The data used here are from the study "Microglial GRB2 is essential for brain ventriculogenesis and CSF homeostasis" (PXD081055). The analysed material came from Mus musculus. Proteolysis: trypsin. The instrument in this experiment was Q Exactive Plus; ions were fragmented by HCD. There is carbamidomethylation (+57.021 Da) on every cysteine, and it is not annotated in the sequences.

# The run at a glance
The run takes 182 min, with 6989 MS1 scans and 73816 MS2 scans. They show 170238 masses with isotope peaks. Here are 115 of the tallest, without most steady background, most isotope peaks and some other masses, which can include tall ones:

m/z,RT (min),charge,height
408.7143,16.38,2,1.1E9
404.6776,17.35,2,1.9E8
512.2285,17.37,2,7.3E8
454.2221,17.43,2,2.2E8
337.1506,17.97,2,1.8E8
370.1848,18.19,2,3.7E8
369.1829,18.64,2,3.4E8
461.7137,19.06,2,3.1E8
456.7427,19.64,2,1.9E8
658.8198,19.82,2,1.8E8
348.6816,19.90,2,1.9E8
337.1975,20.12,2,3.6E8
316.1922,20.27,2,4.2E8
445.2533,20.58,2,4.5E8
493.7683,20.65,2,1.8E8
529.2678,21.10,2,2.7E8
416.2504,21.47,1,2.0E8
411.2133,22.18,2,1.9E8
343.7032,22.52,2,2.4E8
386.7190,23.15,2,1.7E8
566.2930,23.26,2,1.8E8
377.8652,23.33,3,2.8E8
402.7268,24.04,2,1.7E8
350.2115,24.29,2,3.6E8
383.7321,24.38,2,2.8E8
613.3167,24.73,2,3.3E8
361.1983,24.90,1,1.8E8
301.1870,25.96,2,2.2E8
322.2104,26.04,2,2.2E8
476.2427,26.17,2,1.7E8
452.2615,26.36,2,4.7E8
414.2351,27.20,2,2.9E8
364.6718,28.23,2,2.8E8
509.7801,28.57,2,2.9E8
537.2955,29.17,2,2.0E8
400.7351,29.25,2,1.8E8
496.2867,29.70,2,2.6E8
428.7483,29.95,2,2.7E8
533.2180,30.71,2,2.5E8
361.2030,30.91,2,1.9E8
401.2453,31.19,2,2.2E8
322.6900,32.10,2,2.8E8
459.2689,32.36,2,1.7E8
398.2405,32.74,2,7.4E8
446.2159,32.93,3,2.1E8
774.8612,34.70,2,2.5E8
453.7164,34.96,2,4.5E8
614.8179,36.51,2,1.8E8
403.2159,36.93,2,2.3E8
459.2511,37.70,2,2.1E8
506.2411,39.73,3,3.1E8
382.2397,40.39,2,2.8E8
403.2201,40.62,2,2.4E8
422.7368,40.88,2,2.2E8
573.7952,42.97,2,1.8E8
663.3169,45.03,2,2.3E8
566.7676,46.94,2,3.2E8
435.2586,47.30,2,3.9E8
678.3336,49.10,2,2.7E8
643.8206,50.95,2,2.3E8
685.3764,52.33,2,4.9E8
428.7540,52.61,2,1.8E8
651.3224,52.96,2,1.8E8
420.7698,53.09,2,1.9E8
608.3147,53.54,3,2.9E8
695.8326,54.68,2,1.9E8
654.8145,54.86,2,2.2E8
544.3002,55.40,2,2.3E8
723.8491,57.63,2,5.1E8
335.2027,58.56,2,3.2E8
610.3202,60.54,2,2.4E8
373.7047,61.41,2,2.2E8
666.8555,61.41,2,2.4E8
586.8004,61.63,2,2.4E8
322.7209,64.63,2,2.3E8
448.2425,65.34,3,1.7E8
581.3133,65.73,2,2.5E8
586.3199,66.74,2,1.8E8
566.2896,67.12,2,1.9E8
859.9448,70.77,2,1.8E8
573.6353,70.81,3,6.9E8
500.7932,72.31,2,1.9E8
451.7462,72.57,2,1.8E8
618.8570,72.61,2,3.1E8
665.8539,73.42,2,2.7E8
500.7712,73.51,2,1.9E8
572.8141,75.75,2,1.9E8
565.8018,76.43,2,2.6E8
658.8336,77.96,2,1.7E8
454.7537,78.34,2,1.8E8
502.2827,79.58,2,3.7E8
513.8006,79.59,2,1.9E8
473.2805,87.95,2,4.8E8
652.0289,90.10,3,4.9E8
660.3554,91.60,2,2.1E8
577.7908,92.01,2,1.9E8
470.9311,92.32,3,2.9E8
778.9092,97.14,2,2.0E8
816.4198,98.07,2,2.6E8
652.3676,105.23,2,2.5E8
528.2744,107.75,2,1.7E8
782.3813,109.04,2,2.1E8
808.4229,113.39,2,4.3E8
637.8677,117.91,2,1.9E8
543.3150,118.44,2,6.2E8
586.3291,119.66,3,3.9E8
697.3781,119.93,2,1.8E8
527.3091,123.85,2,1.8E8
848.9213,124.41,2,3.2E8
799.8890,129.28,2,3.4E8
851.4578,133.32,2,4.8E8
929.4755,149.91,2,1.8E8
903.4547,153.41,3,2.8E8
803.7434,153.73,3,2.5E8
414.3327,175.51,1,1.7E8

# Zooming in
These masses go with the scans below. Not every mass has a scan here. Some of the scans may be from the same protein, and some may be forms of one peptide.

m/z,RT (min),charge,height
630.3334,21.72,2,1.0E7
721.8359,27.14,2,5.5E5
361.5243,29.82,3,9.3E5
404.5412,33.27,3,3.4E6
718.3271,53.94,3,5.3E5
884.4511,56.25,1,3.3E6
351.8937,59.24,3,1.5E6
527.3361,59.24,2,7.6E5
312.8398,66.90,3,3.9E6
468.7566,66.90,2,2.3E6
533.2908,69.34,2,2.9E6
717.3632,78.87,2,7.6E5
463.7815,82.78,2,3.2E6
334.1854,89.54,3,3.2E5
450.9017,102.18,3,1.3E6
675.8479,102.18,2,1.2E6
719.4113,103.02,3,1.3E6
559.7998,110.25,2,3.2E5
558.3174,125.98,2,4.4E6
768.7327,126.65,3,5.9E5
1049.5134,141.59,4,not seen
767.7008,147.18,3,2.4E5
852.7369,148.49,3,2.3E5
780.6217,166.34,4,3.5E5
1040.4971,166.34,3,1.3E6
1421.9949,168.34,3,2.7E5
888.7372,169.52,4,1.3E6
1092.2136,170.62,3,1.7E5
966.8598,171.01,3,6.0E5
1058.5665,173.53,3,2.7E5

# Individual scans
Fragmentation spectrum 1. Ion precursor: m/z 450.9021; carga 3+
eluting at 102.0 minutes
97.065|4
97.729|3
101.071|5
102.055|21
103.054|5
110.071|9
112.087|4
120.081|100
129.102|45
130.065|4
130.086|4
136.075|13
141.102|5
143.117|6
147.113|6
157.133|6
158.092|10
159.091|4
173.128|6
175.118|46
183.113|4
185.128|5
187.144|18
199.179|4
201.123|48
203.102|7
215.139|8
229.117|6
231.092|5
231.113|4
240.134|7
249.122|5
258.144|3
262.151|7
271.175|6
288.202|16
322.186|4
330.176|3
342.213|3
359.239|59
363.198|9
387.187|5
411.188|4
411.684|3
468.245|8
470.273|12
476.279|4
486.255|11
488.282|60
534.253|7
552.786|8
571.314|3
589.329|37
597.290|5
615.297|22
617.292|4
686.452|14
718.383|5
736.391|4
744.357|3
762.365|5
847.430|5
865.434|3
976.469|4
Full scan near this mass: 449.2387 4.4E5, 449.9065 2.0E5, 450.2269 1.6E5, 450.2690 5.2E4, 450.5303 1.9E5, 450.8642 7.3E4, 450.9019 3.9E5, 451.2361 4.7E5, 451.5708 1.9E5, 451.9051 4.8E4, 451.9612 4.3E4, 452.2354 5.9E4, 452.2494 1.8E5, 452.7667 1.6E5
Peptide: DLKEEFTEALR
Posterior probability: 0.99
Ion assignments:
120.081  Imm-F
488.282  y4
359.239  y3
201.123  a2
175.118  y1
589.329  y5
615.297  b5
102.055  Imm-E
288.202  y2
470.273  y4-H2O
486.255  b4
158.092  y1-NH3
552.786  y9-H2O++
468.245  b4-H2O
534.253  internal-KEEF
240.134  internal-KE-H2O
229.117  b2
271.175  y2-NH3
157.133  internal-AL-CO
762.365  b6
597.290  b5-H2O
185.128  internal-AL
718.383  y6-H2O
387.187  internal-KEE
249.122  internal-FT
847.430  y7-H2O
736.391  y6
231.113  internal-FT-H2O
976.469  y8-H2O
112.087  Imm-R-NH3
865.434  y7
258.144  internal-KE
571.314  y5-H2O
342.213  y3-NH3
744.357  b6-H2O

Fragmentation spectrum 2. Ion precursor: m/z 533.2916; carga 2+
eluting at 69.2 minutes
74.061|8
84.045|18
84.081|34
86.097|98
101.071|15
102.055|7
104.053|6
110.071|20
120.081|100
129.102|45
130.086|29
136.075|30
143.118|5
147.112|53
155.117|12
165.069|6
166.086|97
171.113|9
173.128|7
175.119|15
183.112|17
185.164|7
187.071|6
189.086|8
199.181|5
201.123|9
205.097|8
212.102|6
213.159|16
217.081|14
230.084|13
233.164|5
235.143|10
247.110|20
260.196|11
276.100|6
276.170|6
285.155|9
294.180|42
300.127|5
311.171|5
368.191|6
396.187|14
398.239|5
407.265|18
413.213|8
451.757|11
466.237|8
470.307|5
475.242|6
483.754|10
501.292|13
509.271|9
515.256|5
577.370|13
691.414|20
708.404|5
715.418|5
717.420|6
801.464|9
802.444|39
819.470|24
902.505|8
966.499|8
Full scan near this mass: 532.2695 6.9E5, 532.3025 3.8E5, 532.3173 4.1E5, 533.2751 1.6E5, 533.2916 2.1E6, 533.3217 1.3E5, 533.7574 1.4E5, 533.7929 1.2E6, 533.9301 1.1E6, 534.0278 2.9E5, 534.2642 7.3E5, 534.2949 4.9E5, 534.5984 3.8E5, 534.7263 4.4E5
Peptide: VM[Oxidation]QNGLLFK
Posterior probability: 0.99
Ion assignments:
120.081  Imm-F
86.097  Imm-L/I
147.112  y1
129.102  y1-H2O
294.180  y2
802.444  y7-NH3
84.081  Imm-K-NH3
130.086  y1-NH3
819.470  y7
247.110  b2
691.414  y6
407.265  y3
84.045  Imm-Q-NH3
183.112  b2-CH4SO
101.071  Imm-Q
501.292  prec-CH4SO++
577.370  y5
451.757  y8-CH4SO++
483.754  y8++
171.113  internal-GL
285.155  internal-NGL
902.505  y8-CH4SO
966.499  y8
413.213  internal-QNGL
104.053  Imm-M
276.170  y2-H2O
276.100  internal-M[Oxidation]Q
475.242  y8-NH3++
143.118  internal-GL-CO
708.404  b7-CH4SO
300.127  internal-QNG
398.239  internal-NGLL
311.171  b3-CH4SO

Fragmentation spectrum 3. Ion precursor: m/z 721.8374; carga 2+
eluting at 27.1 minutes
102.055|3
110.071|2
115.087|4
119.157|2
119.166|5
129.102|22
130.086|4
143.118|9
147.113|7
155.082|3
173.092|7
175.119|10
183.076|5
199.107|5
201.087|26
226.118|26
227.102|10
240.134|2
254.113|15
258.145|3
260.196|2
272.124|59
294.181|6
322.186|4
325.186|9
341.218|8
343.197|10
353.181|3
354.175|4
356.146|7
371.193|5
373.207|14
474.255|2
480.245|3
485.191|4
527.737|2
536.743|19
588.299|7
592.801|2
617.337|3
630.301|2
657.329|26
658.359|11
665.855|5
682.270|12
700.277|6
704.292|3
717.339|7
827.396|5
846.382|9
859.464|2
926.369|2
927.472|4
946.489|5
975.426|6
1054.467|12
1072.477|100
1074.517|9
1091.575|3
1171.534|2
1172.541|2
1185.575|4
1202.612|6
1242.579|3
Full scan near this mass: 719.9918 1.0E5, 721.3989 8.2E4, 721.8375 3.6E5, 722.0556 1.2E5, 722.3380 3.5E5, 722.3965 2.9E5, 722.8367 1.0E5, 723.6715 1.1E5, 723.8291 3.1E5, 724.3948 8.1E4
Peptide: EAAVPEEEGGTPEK
Posterior probability: 0.99
Ion assignments:
1072.477  y10
272.124  b3
201.087  b2
129.102  y1-H2O
536.743  y10++
254.113  b3-H2O
373.207  y3
1054.467  y10-H2O
227.102  internal-PE
343.197  a4
846.382  y8
173.092  a2
147.113  y1
717.339  y7
588.299  y6
356.146  internal-PEE
975.426  y9
183.076  b2-H2O
199.107  internal-TP
371.193  b4
130.086  y1-NH3
353.181  b4-H2O
102.055  a1
1242.579  y12
258.145  y2-H2O
527.737  y10-H2O++
474.255  y4

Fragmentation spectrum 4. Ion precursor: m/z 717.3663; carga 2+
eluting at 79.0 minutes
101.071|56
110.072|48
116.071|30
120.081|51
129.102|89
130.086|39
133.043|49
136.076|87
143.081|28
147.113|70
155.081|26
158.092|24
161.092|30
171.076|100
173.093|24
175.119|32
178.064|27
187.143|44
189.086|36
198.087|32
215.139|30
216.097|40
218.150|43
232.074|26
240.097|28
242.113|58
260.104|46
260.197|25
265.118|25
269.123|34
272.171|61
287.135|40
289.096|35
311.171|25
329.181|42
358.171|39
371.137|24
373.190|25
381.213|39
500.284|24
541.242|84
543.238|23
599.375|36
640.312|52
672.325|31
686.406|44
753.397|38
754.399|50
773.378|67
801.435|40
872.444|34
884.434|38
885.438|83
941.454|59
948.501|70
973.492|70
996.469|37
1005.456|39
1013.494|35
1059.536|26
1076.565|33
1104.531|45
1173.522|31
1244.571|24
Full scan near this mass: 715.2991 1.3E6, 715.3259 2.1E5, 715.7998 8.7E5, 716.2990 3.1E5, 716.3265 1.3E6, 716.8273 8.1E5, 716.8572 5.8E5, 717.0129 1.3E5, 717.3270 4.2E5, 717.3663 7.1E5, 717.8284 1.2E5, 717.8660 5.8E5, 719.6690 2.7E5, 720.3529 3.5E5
Peptide: ATNAQFDSPEILK
Posterior probability: 0.99
Ion assignments:
129.102  y1-H2O
948.501  y8
147.113  y1
101.071  Imm-Q
120.081  Imm-F
686.406  y6
287.135  b3
801.435  y7
130.086  y1-NH3
358.171  b4
599.375  y5
269.123  b3-H2O
1076.565  y9
155.081  b2-H2O
1059.536  y9-NH3
260.197  y2
173.093  b2

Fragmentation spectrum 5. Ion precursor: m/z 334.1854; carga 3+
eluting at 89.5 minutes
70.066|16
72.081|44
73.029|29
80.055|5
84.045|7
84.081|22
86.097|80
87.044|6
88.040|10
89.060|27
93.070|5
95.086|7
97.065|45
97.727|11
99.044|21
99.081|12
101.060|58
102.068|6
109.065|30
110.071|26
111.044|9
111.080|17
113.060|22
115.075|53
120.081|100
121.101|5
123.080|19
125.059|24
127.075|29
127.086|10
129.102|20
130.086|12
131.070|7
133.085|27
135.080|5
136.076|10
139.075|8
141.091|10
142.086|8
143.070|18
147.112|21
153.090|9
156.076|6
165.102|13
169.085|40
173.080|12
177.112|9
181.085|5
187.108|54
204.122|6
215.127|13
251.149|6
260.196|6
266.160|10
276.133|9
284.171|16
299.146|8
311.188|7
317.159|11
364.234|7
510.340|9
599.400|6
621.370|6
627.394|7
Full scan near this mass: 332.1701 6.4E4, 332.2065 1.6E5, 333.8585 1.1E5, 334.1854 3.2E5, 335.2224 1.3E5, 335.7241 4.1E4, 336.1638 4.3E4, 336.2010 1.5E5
Peptide: SSTSQLIHK
Posterior probability: 0.90
Ion assignments:
86.097  Imm-L/I
110.071  Imm-H
84.081  Imm-K-NH3
147.112  y1
129.102  y1-H2O
284.171  y2
130.086  y1-NH3
266.160  y2-H2O
510.340  y4
84.045  Imm-Q-NH3
311.188  y5-NH3++
621.370  y5-NH3

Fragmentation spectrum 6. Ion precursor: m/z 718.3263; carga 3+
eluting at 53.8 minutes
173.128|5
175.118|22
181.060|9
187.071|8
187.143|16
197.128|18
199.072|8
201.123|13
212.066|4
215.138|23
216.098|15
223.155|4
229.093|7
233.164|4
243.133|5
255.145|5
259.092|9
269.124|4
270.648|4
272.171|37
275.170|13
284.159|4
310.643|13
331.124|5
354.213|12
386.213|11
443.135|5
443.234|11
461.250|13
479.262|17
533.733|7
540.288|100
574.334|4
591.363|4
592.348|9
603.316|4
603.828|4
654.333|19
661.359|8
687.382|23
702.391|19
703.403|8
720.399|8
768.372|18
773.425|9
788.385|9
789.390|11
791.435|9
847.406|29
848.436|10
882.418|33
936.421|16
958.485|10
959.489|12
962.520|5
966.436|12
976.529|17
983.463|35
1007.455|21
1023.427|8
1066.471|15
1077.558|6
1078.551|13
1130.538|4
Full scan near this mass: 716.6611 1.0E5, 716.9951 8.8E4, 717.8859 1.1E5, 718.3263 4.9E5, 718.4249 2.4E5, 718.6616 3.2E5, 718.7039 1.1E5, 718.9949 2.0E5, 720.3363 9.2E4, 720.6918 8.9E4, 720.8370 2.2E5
Peptide: LTSQDSYNNFTNNNPGNPR
Posterior probability: 0.99
Ion assignments:
540.288  y5
272.171  y2
983.463  y9
882.418  y8
215.138  b2
175.118  y1
654.333  y6
197.128  b2-H2O
768.372  y7
187.143  a2
216.098  internal-SQ
966.436  y9-NH3
443.234  y4
386.213  y3
1023.427  b9
229.093  internal-NN
331.124  internal-SQD
255.145  y2-NH3
270.648  y5++
269.124  internal-NPG
284.159  b3-H2O
1130.538  y10

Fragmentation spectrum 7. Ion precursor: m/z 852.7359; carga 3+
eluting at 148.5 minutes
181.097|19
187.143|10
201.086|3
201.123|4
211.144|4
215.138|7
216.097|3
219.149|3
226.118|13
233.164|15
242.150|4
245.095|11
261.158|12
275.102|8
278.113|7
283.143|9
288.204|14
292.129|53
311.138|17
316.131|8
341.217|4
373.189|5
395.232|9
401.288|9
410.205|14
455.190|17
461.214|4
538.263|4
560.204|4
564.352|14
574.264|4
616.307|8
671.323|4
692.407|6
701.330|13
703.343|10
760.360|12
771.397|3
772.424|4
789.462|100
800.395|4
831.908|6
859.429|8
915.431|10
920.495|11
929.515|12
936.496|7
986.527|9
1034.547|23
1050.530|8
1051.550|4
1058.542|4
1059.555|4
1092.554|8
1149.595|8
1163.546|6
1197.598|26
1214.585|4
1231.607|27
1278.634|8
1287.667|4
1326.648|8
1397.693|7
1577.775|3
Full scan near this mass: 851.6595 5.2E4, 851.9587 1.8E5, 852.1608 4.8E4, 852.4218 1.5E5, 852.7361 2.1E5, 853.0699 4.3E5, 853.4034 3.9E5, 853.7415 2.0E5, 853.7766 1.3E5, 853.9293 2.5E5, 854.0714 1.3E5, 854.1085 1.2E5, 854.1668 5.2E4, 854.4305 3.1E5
Peptide: YQYFVVDPM[Oxidation]AEYNMPQYILR
Posterior probability: 0.99
Ion assignments:
789.462  y6
292.129  b2
1197.598  y9
1034.547  y8
455.190  b3
311.138  internal-YF
410.205  internal-YFV
564.352  y4
288.204  y2
226.118  internal-PQ
701.330  b5
245.095  internal-PM[Oxidation]
920.495  y7
915.431  b7
283.143  internal-YF-CO
395.232  y6++
401.288  y3
275.102  b2-NH3
1326.648  y10
316.131  internal-PM[Oxidation]A
1397.693  y11
278.113  internal-YN
692.407  y5
772.424  y6-NH3
800.395  b6
538.263  internal-QYFV
1577.775  y13-CH4SO
201.086  internal-AE

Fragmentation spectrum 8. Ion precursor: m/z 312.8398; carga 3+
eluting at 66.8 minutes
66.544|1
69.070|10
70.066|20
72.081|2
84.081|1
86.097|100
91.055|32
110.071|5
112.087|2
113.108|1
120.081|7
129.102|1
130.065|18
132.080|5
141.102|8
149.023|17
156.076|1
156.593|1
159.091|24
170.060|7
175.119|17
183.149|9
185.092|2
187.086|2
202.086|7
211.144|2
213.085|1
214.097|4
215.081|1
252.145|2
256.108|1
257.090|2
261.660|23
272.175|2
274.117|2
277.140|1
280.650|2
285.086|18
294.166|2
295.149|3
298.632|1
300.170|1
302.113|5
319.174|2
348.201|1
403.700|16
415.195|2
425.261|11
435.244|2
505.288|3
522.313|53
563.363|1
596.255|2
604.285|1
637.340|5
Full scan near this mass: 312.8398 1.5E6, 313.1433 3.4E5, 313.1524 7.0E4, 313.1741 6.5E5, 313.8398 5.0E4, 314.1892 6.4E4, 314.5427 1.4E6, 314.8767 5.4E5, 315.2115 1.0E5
Peptide: IWDPIHR
Posterior probability: 0.99
Ion assignments:
86.097  Imm-L/I
522.313  y4
159.091  Imm-W
261.660  y4++
70.066  Imm-P
175.119  y1
403.700  y6-NH3++
425.261  y3
183.149  internal-PI-CO
110.071  Imm-H
637.340  y5
302.113  internal-WD
505.288  y4-NH3
295.149  y2-NH3
272.175  a2
319.174  y5++
211.144  internal-PI
185.092  internal-DP-CO
294.166  y2-H2O
112.087  Imm-R-NH3
415.195  b3
274.117  internal-WD-CO
348.201  internal-PIH
156.593  y2++
213.085  internal-DP
300.170  b2

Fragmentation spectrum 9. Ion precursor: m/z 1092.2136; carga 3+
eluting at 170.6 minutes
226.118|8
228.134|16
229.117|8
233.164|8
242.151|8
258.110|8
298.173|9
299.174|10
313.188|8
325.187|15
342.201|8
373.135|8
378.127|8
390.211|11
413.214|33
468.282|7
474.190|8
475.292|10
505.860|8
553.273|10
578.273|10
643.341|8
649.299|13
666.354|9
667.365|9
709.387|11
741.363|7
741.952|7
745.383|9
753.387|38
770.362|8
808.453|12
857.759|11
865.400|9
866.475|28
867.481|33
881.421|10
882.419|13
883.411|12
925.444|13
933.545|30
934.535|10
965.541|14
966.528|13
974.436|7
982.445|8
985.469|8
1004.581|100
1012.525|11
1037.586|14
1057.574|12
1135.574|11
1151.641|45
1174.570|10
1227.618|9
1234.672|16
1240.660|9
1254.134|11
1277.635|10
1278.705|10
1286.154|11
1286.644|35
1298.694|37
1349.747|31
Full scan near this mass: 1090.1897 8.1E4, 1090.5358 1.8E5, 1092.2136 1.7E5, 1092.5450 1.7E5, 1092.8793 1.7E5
Peptide: INGQPVQGMFENFN[Deamidated]IDGLFFPVVSFSAGIK as its M+1 isotope
Posterior probability: 0.50
Close rivals: INGQPVQGMFEN[Deamidated]FNIDGLFFPVVSFSAGIK as its M+1 isotope (0.35); anything else (0.15)
Ion assignments under the best match:
1004.581  y10
1151.641  y11
1298.694  y12
413.214  b4
228.134  b2
325.187  internal-QPV
925.444  b9
808.453  y8
709.387  y7
475.292  y5
242.151  internal-AGI

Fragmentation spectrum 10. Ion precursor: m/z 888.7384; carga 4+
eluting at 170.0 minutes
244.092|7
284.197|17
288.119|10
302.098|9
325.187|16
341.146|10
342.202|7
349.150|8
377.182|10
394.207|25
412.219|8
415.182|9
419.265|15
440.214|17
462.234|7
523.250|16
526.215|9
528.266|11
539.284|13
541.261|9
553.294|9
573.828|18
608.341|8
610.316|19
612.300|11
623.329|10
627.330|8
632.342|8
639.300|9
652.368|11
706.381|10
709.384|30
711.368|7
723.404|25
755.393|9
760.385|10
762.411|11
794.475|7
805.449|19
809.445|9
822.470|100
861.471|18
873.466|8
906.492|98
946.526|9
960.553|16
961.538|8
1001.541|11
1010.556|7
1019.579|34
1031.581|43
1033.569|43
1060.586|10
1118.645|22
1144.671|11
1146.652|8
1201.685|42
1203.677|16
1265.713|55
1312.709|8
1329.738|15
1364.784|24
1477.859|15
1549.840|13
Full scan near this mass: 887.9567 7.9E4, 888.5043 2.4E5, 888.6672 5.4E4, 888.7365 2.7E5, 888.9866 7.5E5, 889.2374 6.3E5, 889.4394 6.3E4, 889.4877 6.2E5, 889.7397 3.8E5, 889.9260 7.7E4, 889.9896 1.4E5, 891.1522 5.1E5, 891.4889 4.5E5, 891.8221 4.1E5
Peptide: LPENVVAVPNLSEAVQDADLLVFVIPHQFIHK
Posterior probability: 0.98
Ion assignments:
822.470  b8
906.492  y7
1265.713  y10
1033.569  b10
1019.579  y8
723.404  b7
1364.784  y11
1118.645  y9
805.449  b8-NH3
610.316  internal-PENVVA
440.214  internal-PENV
325.187  internal-PNL
1477.859  y12
539.284  internal-PENVV
1549.840  y28++
612.300  internal-PNLSEA
652.368  b6
1001.541  y17-H2O++
760.385  internal-PHQFIH
623.329  internal-PHQFI
706.381  b7-NH3
341.146  internal-PEN
288.119  internal-SEA
302.098  internal-DAD
946.526  y16++
809.445  y6
553.294  b5
415.182  internal-DADL
541.261  internal-PNLSE
412.219  internal-PNLS
1146.652  b11
244.092  internal-EN
794.475  a8
1010.556  y17++
342.202  internal-DLL

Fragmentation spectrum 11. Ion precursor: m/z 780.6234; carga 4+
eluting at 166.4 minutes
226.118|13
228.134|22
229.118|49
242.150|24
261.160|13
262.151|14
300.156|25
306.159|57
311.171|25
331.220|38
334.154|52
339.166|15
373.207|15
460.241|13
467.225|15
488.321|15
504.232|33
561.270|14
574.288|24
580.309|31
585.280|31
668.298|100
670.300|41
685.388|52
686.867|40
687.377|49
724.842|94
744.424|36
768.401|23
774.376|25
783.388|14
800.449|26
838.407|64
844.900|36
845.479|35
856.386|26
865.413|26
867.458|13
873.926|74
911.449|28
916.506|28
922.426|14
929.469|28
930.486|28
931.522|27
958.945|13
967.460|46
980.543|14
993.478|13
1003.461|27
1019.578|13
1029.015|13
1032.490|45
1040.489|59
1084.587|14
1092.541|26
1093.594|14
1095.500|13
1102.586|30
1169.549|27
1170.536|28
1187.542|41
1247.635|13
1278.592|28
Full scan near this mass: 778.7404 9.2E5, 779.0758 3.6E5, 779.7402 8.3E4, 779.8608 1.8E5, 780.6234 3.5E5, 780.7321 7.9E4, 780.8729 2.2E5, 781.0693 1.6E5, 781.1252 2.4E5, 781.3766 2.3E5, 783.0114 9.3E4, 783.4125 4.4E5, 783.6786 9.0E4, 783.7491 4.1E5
Peptide: LPESENLQEFWANLIGGVDMVTDDDRR
Posterior probability: 0.99
Ion assignments:
668.298  y12++
724.842  y13++
873.926  y16++
838.407  y15++
1040.489  b9
670.300  b6
331.220  y2
504.232  y8++
911.449  b8
1170.536  b10-NH3
1169.549  b10-H2O
865.413  y16-NH3++
228.134  internal-IGG
561.270  y4
783.388  b7

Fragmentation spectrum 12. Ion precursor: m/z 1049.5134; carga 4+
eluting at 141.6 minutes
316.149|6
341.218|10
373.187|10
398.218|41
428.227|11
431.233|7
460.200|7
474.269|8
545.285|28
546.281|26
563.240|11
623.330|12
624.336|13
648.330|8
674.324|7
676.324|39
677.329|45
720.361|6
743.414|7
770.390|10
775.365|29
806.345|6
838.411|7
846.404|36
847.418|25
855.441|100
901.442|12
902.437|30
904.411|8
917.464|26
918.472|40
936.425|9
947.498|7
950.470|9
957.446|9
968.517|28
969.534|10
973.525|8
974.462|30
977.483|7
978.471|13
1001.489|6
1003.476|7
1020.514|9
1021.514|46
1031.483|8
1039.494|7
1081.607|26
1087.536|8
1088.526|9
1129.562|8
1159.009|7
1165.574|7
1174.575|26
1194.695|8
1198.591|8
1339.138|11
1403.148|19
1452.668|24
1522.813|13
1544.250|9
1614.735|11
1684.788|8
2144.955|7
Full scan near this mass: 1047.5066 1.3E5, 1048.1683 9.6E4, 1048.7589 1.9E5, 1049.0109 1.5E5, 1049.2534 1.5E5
Peptide: unknown

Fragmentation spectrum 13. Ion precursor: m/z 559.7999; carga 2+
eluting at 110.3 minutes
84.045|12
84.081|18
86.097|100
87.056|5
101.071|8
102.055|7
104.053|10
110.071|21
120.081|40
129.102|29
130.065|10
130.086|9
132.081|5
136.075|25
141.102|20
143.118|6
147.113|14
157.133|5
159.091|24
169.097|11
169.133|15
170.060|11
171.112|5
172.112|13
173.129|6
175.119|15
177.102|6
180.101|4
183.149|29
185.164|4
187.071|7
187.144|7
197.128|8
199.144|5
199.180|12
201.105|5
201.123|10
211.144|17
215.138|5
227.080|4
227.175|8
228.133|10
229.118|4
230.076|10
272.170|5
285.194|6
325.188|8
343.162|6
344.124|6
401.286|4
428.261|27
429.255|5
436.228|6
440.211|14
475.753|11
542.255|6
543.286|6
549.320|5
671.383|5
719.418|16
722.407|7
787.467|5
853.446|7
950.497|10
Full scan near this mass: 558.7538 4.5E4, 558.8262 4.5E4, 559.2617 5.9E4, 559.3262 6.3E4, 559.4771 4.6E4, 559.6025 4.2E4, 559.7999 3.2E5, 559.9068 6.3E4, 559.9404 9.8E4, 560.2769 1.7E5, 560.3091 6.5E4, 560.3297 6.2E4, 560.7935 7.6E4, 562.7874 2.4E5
Peptide: PAPMDLSFIK
Posterior probability: 0.70
Close rivals: anything else (0.30)
Ion assignments:
86.097  Imm-L/I
120.081  Imm-F
129.102  y1-H2O
141.102  a2
84.081  Imm-K-NH3
147.113  y1
169.097  b2
475.753  y8++
104.053  Imm-M
950.497  y8
130.086  y1-NH3
853.446  y7
722.407  y6
344.124  internal-PMD

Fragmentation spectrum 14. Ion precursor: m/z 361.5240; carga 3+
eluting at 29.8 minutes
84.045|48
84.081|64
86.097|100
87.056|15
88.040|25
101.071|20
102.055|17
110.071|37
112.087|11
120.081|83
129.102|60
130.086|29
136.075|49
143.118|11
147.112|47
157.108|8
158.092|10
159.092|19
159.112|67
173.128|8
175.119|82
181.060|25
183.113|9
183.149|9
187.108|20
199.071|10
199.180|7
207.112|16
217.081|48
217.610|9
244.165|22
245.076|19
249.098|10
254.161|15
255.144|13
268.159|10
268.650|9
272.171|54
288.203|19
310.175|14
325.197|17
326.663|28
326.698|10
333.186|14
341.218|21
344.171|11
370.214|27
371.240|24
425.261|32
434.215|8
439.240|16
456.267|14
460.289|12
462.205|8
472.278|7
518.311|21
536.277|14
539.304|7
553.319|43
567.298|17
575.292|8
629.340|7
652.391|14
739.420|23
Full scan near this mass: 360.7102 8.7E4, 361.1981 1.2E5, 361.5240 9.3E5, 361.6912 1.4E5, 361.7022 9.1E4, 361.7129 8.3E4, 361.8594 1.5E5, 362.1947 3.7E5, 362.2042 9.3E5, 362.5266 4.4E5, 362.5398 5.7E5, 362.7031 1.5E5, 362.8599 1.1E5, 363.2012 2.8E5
Peptide: DEVSVQHIR
Posterior probability: 0.99
Ion assignments:
86.097  Imm-L/I
175.119  y1
217.081  a2
84.045  Imm-E-H2O
553.319  y4
110.071  Imm-H
425.261  y3
370.214  y6++
88.040  a1
739.420  y6
101.071  Imm-Q
245.076  b2
288.203  y2
102.055  Imm-E
652.391  y5
112.087  Imm-R-NH3
158.092  y1-NH3
326.698  y5++
268.650  y4-NH3++
157.108  y1-H2O
Apparently also in the isolation window: RPANQFVPR, charge 3, m/z 362.21; its peaks: b2 254.161, y2 272.171, b3 325.197, y3 371.240, b4 439.240, y4 518.311, b5 567.298

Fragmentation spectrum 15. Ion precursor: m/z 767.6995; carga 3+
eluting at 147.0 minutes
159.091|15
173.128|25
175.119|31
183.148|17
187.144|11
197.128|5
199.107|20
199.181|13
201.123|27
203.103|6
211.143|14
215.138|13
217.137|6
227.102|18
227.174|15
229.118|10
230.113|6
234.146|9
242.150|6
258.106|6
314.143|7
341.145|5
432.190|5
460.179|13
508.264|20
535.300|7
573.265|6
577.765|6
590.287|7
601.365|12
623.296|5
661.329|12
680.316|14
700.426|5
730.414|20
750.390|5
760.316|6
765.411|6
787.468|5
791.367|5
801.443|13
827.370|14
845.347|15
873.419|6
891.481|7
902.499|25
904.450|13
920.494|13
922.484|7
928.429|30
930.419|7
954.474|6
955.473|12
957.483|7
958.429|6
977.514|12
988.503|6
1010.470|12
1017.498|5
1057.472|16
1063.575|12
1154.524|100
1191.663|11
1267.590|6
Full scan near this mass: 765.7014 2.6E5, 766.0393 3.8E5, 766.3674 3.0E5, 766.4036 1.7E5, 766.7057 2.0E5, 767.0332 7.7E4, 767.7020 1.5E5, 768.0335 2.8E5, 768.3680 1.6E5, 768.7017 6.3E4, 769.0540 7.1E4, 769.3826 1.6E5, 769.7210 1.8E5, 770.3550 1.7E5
Peptide: QNAYIATQGSLPETFGDFWR
Posterior probability: 0.99
Ion assignments:
1154.524  y9
175.119  y1
928.429  y7
201.123  internal-SL
173.128  internal-SL-CO
199.107  internal-PE-CO
508.264  y3
227.102  internal-PE
183.148  internal-LP-CO
1057.472  y8
159.091  Imm-W
827.370  y6
211.143  internal-LP
680.316  y5
460.179  b4-NH3
661.329  b6
930.419  b9-NH3
590.287  b5
314.143  b3
230.113  internal-TQ
573.265  b5-NH3
577.765  y9++
873.419  b8-NH3
1267.590  y10
623.296  y4

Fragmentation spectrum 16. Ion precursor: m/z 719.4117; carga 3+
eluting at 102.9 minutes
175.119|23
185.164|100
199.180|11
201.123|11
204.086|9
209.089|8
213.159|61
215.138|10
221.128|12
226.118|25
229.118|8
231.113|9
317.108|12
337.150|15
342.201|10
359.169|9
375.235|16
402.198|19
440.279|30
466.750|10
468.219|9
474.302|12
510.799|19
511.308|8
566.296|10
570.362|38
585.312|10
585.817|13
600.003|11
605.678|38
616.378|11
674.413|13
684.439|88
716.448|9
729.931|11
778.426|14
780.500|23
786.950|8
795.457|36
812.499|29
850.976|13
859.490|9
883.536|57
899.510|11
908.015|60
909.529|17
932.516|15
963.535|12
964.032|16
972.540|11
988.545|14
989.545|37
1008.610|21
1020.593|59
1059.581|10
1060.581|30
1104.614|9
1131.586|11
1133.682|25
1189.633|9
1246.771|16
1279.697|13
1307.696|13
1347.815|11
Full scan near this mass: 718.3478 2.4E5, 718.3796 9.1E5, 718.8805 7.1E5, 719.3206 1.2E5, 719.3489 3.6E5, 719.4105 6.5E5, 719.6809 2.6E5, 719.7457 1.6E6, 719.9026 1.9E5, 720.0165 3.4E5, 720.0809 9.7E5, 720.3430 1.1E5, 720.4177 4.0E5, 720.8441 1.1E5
Peptide: LVEPQNQTLLHAQPIVSIR
Posterior probability: 0.99
Ion assignments:
185.164  a2
684.439  y6
213.159  b2
908.015  y16++
1020.593  y9
883.536  y8
605.678  y16+++
570.362  y5-NH3
795.457  y14++
812.499  y7
1133.682  y10
226.118  internal-PQ
175.119  y1
510.799  y9++
964.032  y17-NH3++
375.235  y3
1246.771  y11
850.976  y15-NH3++
674.413  y12++
474.302  y4
963.535  y17-H2O++
729.931  y13-NH3++
899.510  y16-NH3++
972.540  y17++
201.123  internal-SI
1347.815  y12
215.138  internal-TL
342.201  b3
468.219  internal-PQNQ
859.490  y15++
229.118  internal-VE
786.950  y14-NH3++

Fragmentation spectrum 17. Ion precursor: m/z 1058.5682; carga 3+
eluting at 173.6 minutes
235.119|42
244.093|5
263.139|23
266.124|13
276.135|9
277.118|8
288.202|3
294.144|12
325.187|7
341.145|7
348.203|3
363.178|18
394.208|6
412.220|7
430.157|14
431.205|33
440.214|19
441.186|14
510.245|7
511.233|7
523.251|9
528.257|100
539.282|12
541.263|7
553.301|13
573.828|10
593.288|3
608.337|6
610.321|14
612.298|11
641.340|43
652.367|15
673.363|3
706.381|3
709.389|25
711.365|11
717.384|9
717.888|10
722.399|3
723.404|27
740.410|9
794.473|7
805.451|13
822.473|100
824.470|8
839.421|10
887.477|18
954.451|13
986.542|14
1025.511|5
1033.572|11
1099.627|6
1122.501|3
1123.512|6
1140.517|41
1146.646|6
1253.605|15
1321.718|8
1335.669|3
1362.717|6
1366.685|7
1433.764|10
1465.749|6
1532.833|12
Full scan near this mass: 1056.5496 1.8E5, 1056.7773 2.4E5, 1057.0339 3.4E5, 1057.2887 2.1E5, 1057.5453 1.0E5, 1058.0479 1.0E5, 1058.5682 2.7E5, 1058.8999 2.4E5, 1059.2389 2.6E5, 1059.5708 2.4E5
Against scan 10, this peptide measures about 378.24 Da lighter. Recurring here: that scan's b5, b6, b7, b8, b10 and b11. Moved by the same mass: that scan's y6 to 431.205 (y3 here), y7 to 528.257 (y4 here), y8 to 641.340 (y5 here), y9 to 740.410 (y6 here), y10 to 887.477 (y7 here).
Peptide: LPENVVAVPNLSEAVQDADLLVFVIPHQF
Posterior probability: 0.99
Ion assignments:
822.473  b8
528.257  y4
641.340  y5
235.119  internal-PH
431.205  y3
723.404  b7
440.214  internal-PENV
363.178  internal-PHQ
887.477  y7
652.367  b6
986.542  y8
430.157  internal-QDAD
610.321  internal-PENVVA
805.451  b8-NH3
553.301  b5
266.124  internal-HQ
539.282  internal-PENVV
294.144  y2
1532.833  b15
612.298  internal-PNLSEA
1033.572  b10
1433.764  b14
276.135  y2-H2O
740.410  y6
277.118  y2-NH3
412.220  internal-PNLS
510.245  y4-H2O
794.473  a8
325.187  internal-PNL
511.233  y4-NH3
541.263  internal-PNLSE
341.145  internal-PEN
1146.646  b11
1362.717  b13
1099.627  y9
244.093  internal-EN
706.381  b7-NH3
348.203  internal-IPH

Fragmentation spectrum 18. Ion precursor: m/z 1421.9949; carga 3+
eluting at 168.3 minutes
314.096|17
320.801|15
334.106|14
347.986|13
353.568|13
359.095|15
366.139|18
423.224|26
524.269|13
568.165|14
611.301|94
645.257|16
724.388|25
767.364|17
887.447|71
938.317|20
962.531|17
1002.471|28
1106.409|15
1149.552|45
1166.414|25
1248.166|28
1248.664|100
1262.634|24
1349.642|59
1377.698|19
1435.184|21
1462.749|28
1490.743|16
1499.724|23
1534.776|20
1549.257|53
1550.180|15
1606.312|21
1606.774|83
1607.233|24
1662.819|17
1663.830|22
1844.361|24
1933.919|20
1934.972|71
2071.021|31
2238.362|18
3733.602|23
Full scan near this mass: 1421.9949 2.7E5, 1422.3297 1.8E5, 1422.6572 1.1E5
Peptide: LMSDESCDLDVEDEEPLTLHGTLEALSLFDYISTFEK as its M+2 isotope
Posterior probability: 0.90
Ion assignments:
1248.664  y22++ 13C
611.301  y5
887.447  y7
1349.642  y11
1149.552  y9
2071.021  y18
1248.166  y22++
1462.749  y12
1002.471  y8
423.224  y3
724.388  y6
1166.414  b10
1262.634  y10
1663.830  y14 13C
1606.312  y28++
938.317  b8
1662.819  y14
645.257  b6-H2O
1490.743  y26-NH3++
334.106  internal-MSD
524.269  y4

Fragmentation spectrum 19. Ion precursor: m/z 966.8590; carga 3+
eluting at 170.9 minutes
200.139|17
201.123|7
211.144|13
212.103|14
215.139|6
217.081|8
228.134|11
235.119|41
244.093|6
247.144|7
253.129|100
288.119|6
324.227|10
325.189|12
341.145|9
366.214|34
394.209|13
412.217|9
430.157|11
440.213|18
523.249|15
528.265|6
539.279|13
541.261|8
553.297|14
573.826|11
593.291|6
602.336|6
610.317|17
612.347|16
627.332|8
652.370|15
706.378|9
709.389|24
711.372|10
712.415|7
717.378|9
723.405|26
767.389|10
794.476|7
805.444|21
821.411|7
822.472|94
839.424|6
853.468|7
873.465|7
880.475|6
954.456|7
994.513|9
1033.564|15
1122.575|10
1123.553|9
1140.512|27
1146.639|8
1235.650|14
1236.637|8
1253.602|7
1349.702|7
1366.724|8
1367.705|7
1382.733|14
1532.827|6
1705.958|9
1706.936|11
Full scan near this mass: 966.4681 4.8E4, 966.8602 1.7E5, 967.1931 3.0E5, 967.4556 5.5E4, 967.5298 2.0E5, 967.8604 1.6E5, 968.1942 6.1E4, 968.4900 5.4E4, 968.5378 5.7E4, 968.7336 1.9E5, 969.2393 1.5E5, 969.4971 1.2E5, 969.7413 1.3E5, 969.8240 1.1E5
Relative to scan 17, the neutral mass is about 275.13 Da lighter. The peaks in common include that scan's b5, b6, b7, b8, b10, b11 and b15. Shifted by that mass: scan 17's y4 to 253.129 (y2 here), y5 to 366.214 (y3 here), y7 to 612.347 (y5 here).
Peptide: LPENVVAVPNLSEAVQDADLLVFVIPH
Posterior probability: 0.90
Ion assignments:
253.129  y2
822.472  b8
235.119  y2-H2O
366.214  y3
723.405  b7
805.444  b8-NH3
440.213  internal-PENV
610.317  internal-PENVVA
200.139  internal-NL-CO
612.347  y5
652.370  b6
1033.564  b10
553.297  b5
212.103  internal-PN
539.279  internal-PENVV
211.144  b2
325.189  internal-PNL
228.134  internal-NL
430.157  internal-QDAD
706.378  b7-NH3
341.145  internal-PEN
412.217  internal-PNLS
1146.639  b11
541.261  internal-PNLSE
217.081  internal-SE
1366.724  y12
794.476  a8
1349.702  y12-NH3
201.123  internal-LS
247.144  internal-VF
244.093  internal-EN
288.119  internal-SEA
1532.827  b15

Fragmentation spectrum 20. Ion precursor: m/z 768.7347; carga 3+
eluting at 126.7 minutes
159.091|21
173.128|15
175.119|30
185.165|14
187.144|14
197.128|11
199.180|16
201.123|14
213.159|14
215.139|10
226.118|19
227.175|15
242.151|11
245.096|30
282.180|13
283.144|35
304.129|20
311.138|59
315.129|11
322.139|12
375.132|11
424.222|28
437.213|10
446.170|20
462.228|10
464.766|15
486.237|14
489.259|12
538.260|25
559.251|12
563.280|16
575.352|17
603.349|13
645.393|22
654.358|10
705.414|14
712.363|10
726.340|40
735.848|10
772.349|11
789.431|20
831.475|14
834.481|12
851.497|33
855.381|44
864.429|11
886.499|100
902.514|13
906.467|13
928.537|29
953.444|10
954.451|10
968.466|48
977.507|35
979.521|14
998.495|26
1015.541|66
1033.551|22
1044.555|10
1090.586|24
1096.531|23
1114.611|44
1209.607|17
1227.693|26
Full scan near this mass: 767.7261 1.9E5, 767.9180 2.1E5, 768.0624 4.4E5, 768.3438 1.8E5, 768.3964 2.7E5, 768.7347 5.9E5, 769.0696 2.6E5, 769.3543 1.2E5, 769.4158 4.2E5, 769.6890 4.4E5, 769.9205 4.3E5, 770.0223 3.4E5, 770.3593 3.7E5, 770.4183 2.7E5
Peptide: IPALLNTQPM[Oxidation]LQLEYTATDR
Posterior probability: 0.99
Ion assignments:
968.466  y8
855.381  y7
726.340  y6
851.497  b8
175.119  y1
1096.531  y9
1209.607  y10
563.280  y5
486.237  internal-QPM[Oxidation]L
282.180  b3
462.228  y4

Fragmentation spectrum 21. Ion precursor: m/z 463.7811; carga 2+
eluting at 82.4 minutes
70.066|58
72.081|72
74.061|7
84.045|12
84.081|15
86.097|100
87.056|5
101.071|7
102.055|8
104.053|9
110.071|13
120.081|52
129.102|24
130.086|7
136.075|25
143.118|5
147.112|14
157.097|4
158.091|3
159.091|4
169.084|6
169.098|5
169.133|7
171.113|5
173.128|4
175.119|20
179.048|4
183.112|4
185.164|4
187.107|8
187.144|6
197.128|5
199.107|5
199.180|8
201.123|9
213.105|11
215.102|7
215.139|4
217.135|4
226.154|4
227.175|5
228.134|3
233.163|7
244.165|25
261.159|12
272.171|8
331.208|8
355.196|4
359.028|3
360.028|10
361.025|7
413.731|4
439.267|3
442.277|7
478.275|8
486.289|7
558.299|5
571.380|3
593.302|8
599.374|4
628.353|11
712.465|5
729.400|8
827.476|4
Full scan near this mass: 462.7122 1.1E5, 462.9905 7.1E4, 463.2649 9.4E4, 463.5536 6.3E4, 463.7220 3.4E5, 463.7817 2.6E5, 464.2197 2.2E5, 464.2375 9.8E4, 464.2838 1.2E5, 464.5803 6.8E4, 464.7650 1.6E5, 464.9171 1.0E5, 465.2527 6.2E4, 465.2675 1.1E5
Peptide: VDLILEPK
Posterior probability: 0.99
Ion assignments:
86.097  Imm-L/I
72.081  Imm-V
70.066  Imm-P
244.165  y2
129.102  y1-H2O
84.081  Imm-K-NH3
147.112  y1
84.045  Imm-E-H2O
199.180  internal-LI-CO
187.107  a2
102.055  Imm-E
215.102  b2
130.086  y1-NH3
486.289  y4
227.175  internal-LI
226.154  y2-H2O
827.476  y7
355.196  y3-H2O
599.374  y5

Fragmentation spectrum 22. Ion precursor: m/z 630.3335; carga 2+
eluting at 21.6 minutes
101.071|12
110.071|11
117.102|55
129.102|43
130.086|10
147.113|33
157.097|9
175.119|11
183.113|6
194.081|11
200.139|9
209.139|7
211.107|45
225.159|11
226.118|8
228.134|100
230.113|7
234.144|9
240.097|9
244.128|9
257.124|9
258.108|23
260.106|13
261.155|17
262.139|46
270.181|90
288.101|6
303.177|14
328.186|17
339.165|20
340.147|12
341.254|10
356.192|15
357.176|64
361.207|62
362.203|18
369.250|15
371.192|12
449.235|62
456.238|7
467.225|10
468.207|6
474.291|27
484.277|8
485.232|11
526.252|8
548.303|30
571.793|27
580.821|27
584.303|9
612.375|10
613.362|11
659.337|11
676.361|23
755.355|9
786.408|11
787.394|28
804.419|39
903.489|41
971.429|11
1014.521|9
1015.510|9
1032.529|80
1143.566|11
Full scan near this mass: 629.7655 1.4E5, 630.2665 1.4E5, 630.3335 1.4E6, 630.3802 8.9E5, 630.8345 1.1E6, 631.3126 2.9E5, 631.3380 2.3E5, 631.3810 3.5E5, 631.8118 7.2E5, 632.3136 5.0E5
Peptide: VQEVQQVSTNK
Posterior probability: 0.99
Ion assignments:
228.134  b2
1032.529  y9
357.176  b3
449.235  y4
211.107  b2-NH3
129.102  y1-H2O
903.489  y8
804.419  y7
147.113  y1
548.303  y5
787.394  y7-NH3
571.793  y10-H2O++
258.108  internal-QE
676.361  y6
339.165  b3-H2O
362.203  y3
261.155  y2
356.192  internal-VQQ
101.071  Imm-Q
340.147  b3-NH3
659.337  y6-NH3
1143.566  y10-NH3
786.408  y7-H2O
485.232  internal-QEVQ
130.086  y1-NH3
1015.510  y9-NH3
240.097  internal-QE-H2O
200.139  a2
1014.521  y9-H2O
584.303  b5
257.124  internal-QQ
244.128  y2-NH3
230.113  internal-QE-CO

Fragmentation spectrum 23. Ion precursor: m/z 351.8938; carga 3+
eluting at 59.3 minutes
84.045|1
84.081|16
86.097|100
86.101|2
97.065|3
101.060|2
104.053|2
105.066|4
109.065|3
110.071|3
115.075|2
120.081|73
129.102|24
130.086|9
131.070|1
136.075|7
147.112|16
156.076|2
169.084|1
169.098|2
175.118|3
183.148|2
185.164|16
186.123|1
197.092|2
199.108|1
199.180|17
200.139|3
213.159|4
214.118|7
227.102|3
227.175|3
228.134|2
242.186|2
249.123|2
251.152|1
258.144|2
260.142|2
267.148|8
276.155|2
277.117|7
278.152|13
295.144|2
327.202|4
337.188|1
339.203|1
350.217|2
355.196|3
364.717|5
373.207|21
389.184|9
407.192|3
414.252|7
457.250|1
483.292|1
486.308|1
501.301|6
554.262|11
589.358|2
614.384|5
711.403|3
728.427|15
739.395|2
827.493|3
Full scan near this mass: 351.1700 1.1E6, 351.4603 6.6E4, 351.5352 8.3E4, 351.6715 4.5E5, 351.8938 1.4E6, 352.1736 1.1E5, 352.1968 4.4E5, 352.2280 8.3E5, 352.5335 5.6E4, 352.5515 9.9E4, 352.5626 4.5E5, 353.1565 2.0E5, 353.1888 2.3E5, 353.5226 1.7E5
Peptide: LIVNLKPEK
Posterior probability: 0.99
Ion assignments:
86.097  Imm-L/I
129.102  y1-H2O
373.207  y3
199.180  a2
185.164  internal-IV-CO
147.112  y1
84.081  Imm-K-NH3
728.427  y6
130.086  y1-NH3
214.118  internal-VN
414.252  y7++
501.301  y4
614.384  y5
364.717  y6++
327.202  internal-IVN
213.159  internal-IV
200.139  internal-NL-CO
227.102  internal-PE
827.493  y7
227.175  b2
355.196  y3-H2O
711.403  y6-NH3
228.134  internal-NL
242.186  internal-LK
276.155  y2
258.144  y2-H2O
186.123  internal-VN-CO
199.108  internal-PE-CO
483.292  y4-H2O
84.045  Imm-E-H2O
251.152  y4++

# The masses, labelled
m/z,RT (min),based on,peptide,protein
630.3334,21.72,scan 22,VQEVQQVSTNK,Fasn
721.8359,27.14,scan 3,EAAVPEEEGGTPEK,Ryr2
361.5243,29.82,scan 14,DEVSVQHIR,Ttc19
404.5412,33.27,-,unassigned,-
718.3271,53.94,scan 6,LTSQDSYNNFTNNNPGNPR,Bcas3
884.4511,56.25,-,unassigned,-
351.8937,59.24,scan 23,LIVNLKPEK,Ptprd
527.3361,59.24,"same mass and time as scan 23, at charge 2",LIVNLKPEK,Ptprd
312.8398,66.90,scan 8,IWDPIHR,Tpp2
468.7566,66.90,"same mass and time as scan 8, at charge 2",IWDPIHR,Tpp2
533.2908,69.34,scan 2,VM[Oxidation]QNGLLFK,Gpd1l
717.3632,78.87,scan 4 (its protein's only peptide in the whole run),ATNAQFDSPEILK,Tubgcp3 (rests on one peptide)
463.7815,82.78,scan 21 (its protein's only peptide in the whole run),VDLILEPK,Washc2 (rests on one peptide)
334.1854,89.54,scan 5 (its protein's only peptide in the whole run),SSTSQLIHK,Mtmr9 (rests on one peptide)
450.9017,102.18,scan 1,DLKEEFTEALR,Tpp2
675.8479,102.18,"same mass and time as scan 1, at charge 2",DLKEEFTEALR,Tpp2
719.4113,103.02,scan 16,LVEPQNQTLLHAQPIVSIR,Apbb1
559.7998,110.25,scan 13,PAPMDLSFIK (uncertain),"Ryr2, if the peptide is right"
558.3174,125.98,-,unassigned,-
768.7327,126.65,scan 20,IPALLNTQPM[Oxidation]LQLEYTATDR,Fasn
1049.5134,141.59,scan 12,unassigned,-
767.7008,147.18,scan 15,QNAYIATQGSLPETFGDFWR,Ptprd
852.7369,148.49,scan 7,YQYFVVDPM[Oxidation]AEYNMPQYILR,Ptprd (or a close relative)
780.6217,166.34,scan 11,LPESENLQEFWANLIGGVDMVTDDDRR,Fasn
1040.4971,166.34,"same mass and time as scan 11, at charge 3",LPESENLQEFWANLIGGVDMVTDDDRR,Fasn
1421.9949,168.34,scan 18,LMSDESCDLDVEDEEPLTLHGTLEALSLFDYISTFEK as its M+2 isotope,Sec23ip
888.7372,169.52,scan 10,LPENVVAVPNLSEAVQDADLLVFVIPHQFIHK,Gpd1l
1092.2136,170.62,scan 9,INGQPVQGMFENFN[Deamidated]IDGLFFPVVSFSAGIK as its M+1 isotope (uncertain),Ryr2
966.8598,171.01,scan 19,LPENVVAVPNLSEAVQDADLLVFVIPH,Gpd1l
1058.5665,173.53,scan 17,LPENVVAVPNLSEAVQDADLLVFVIPHQF,Gpd1l

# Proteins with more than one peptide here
- Scans 1 and 8: 2 peptides of Tripeptidyl-peptidase 2 (Tpp2, Q64514). These scans cover residues 137-143 and 1029-1039 of its 1262 residues.
- Scans 2, 10, 17 and 19: 4 peptides of Glycerol-3-phosphate dehydrogenase 1-like protein (Gpd1l, Q3ULJ0). These scans cover residues 71-102 and 172-180 of its 351 residues.
- Scans 3 and 9: 2 peptides of Ryanodine receptor 2 (Ryr2, E9Q401). These scans cover residues 770-799 and 1854-1867 of its 4966 residues. Scan 13 may belong here too.
- Scans 7, 15 and 23: 3 peptides of Receptor-type tyrosine-protein phosphatase delta (Ptprd, Q64487). These scans cover residues 1071-1079, 1422-1441 and 1766-1785 of its 1912 residues. 1 of the peptides could also come from a close relative.
- Scans 11, 20 and 22: 3 peptides of Fatty acid synthase (Fasn, P19096). These scans cover residues 13-39, 479-489 and 1251-1270 of its 2504 residues.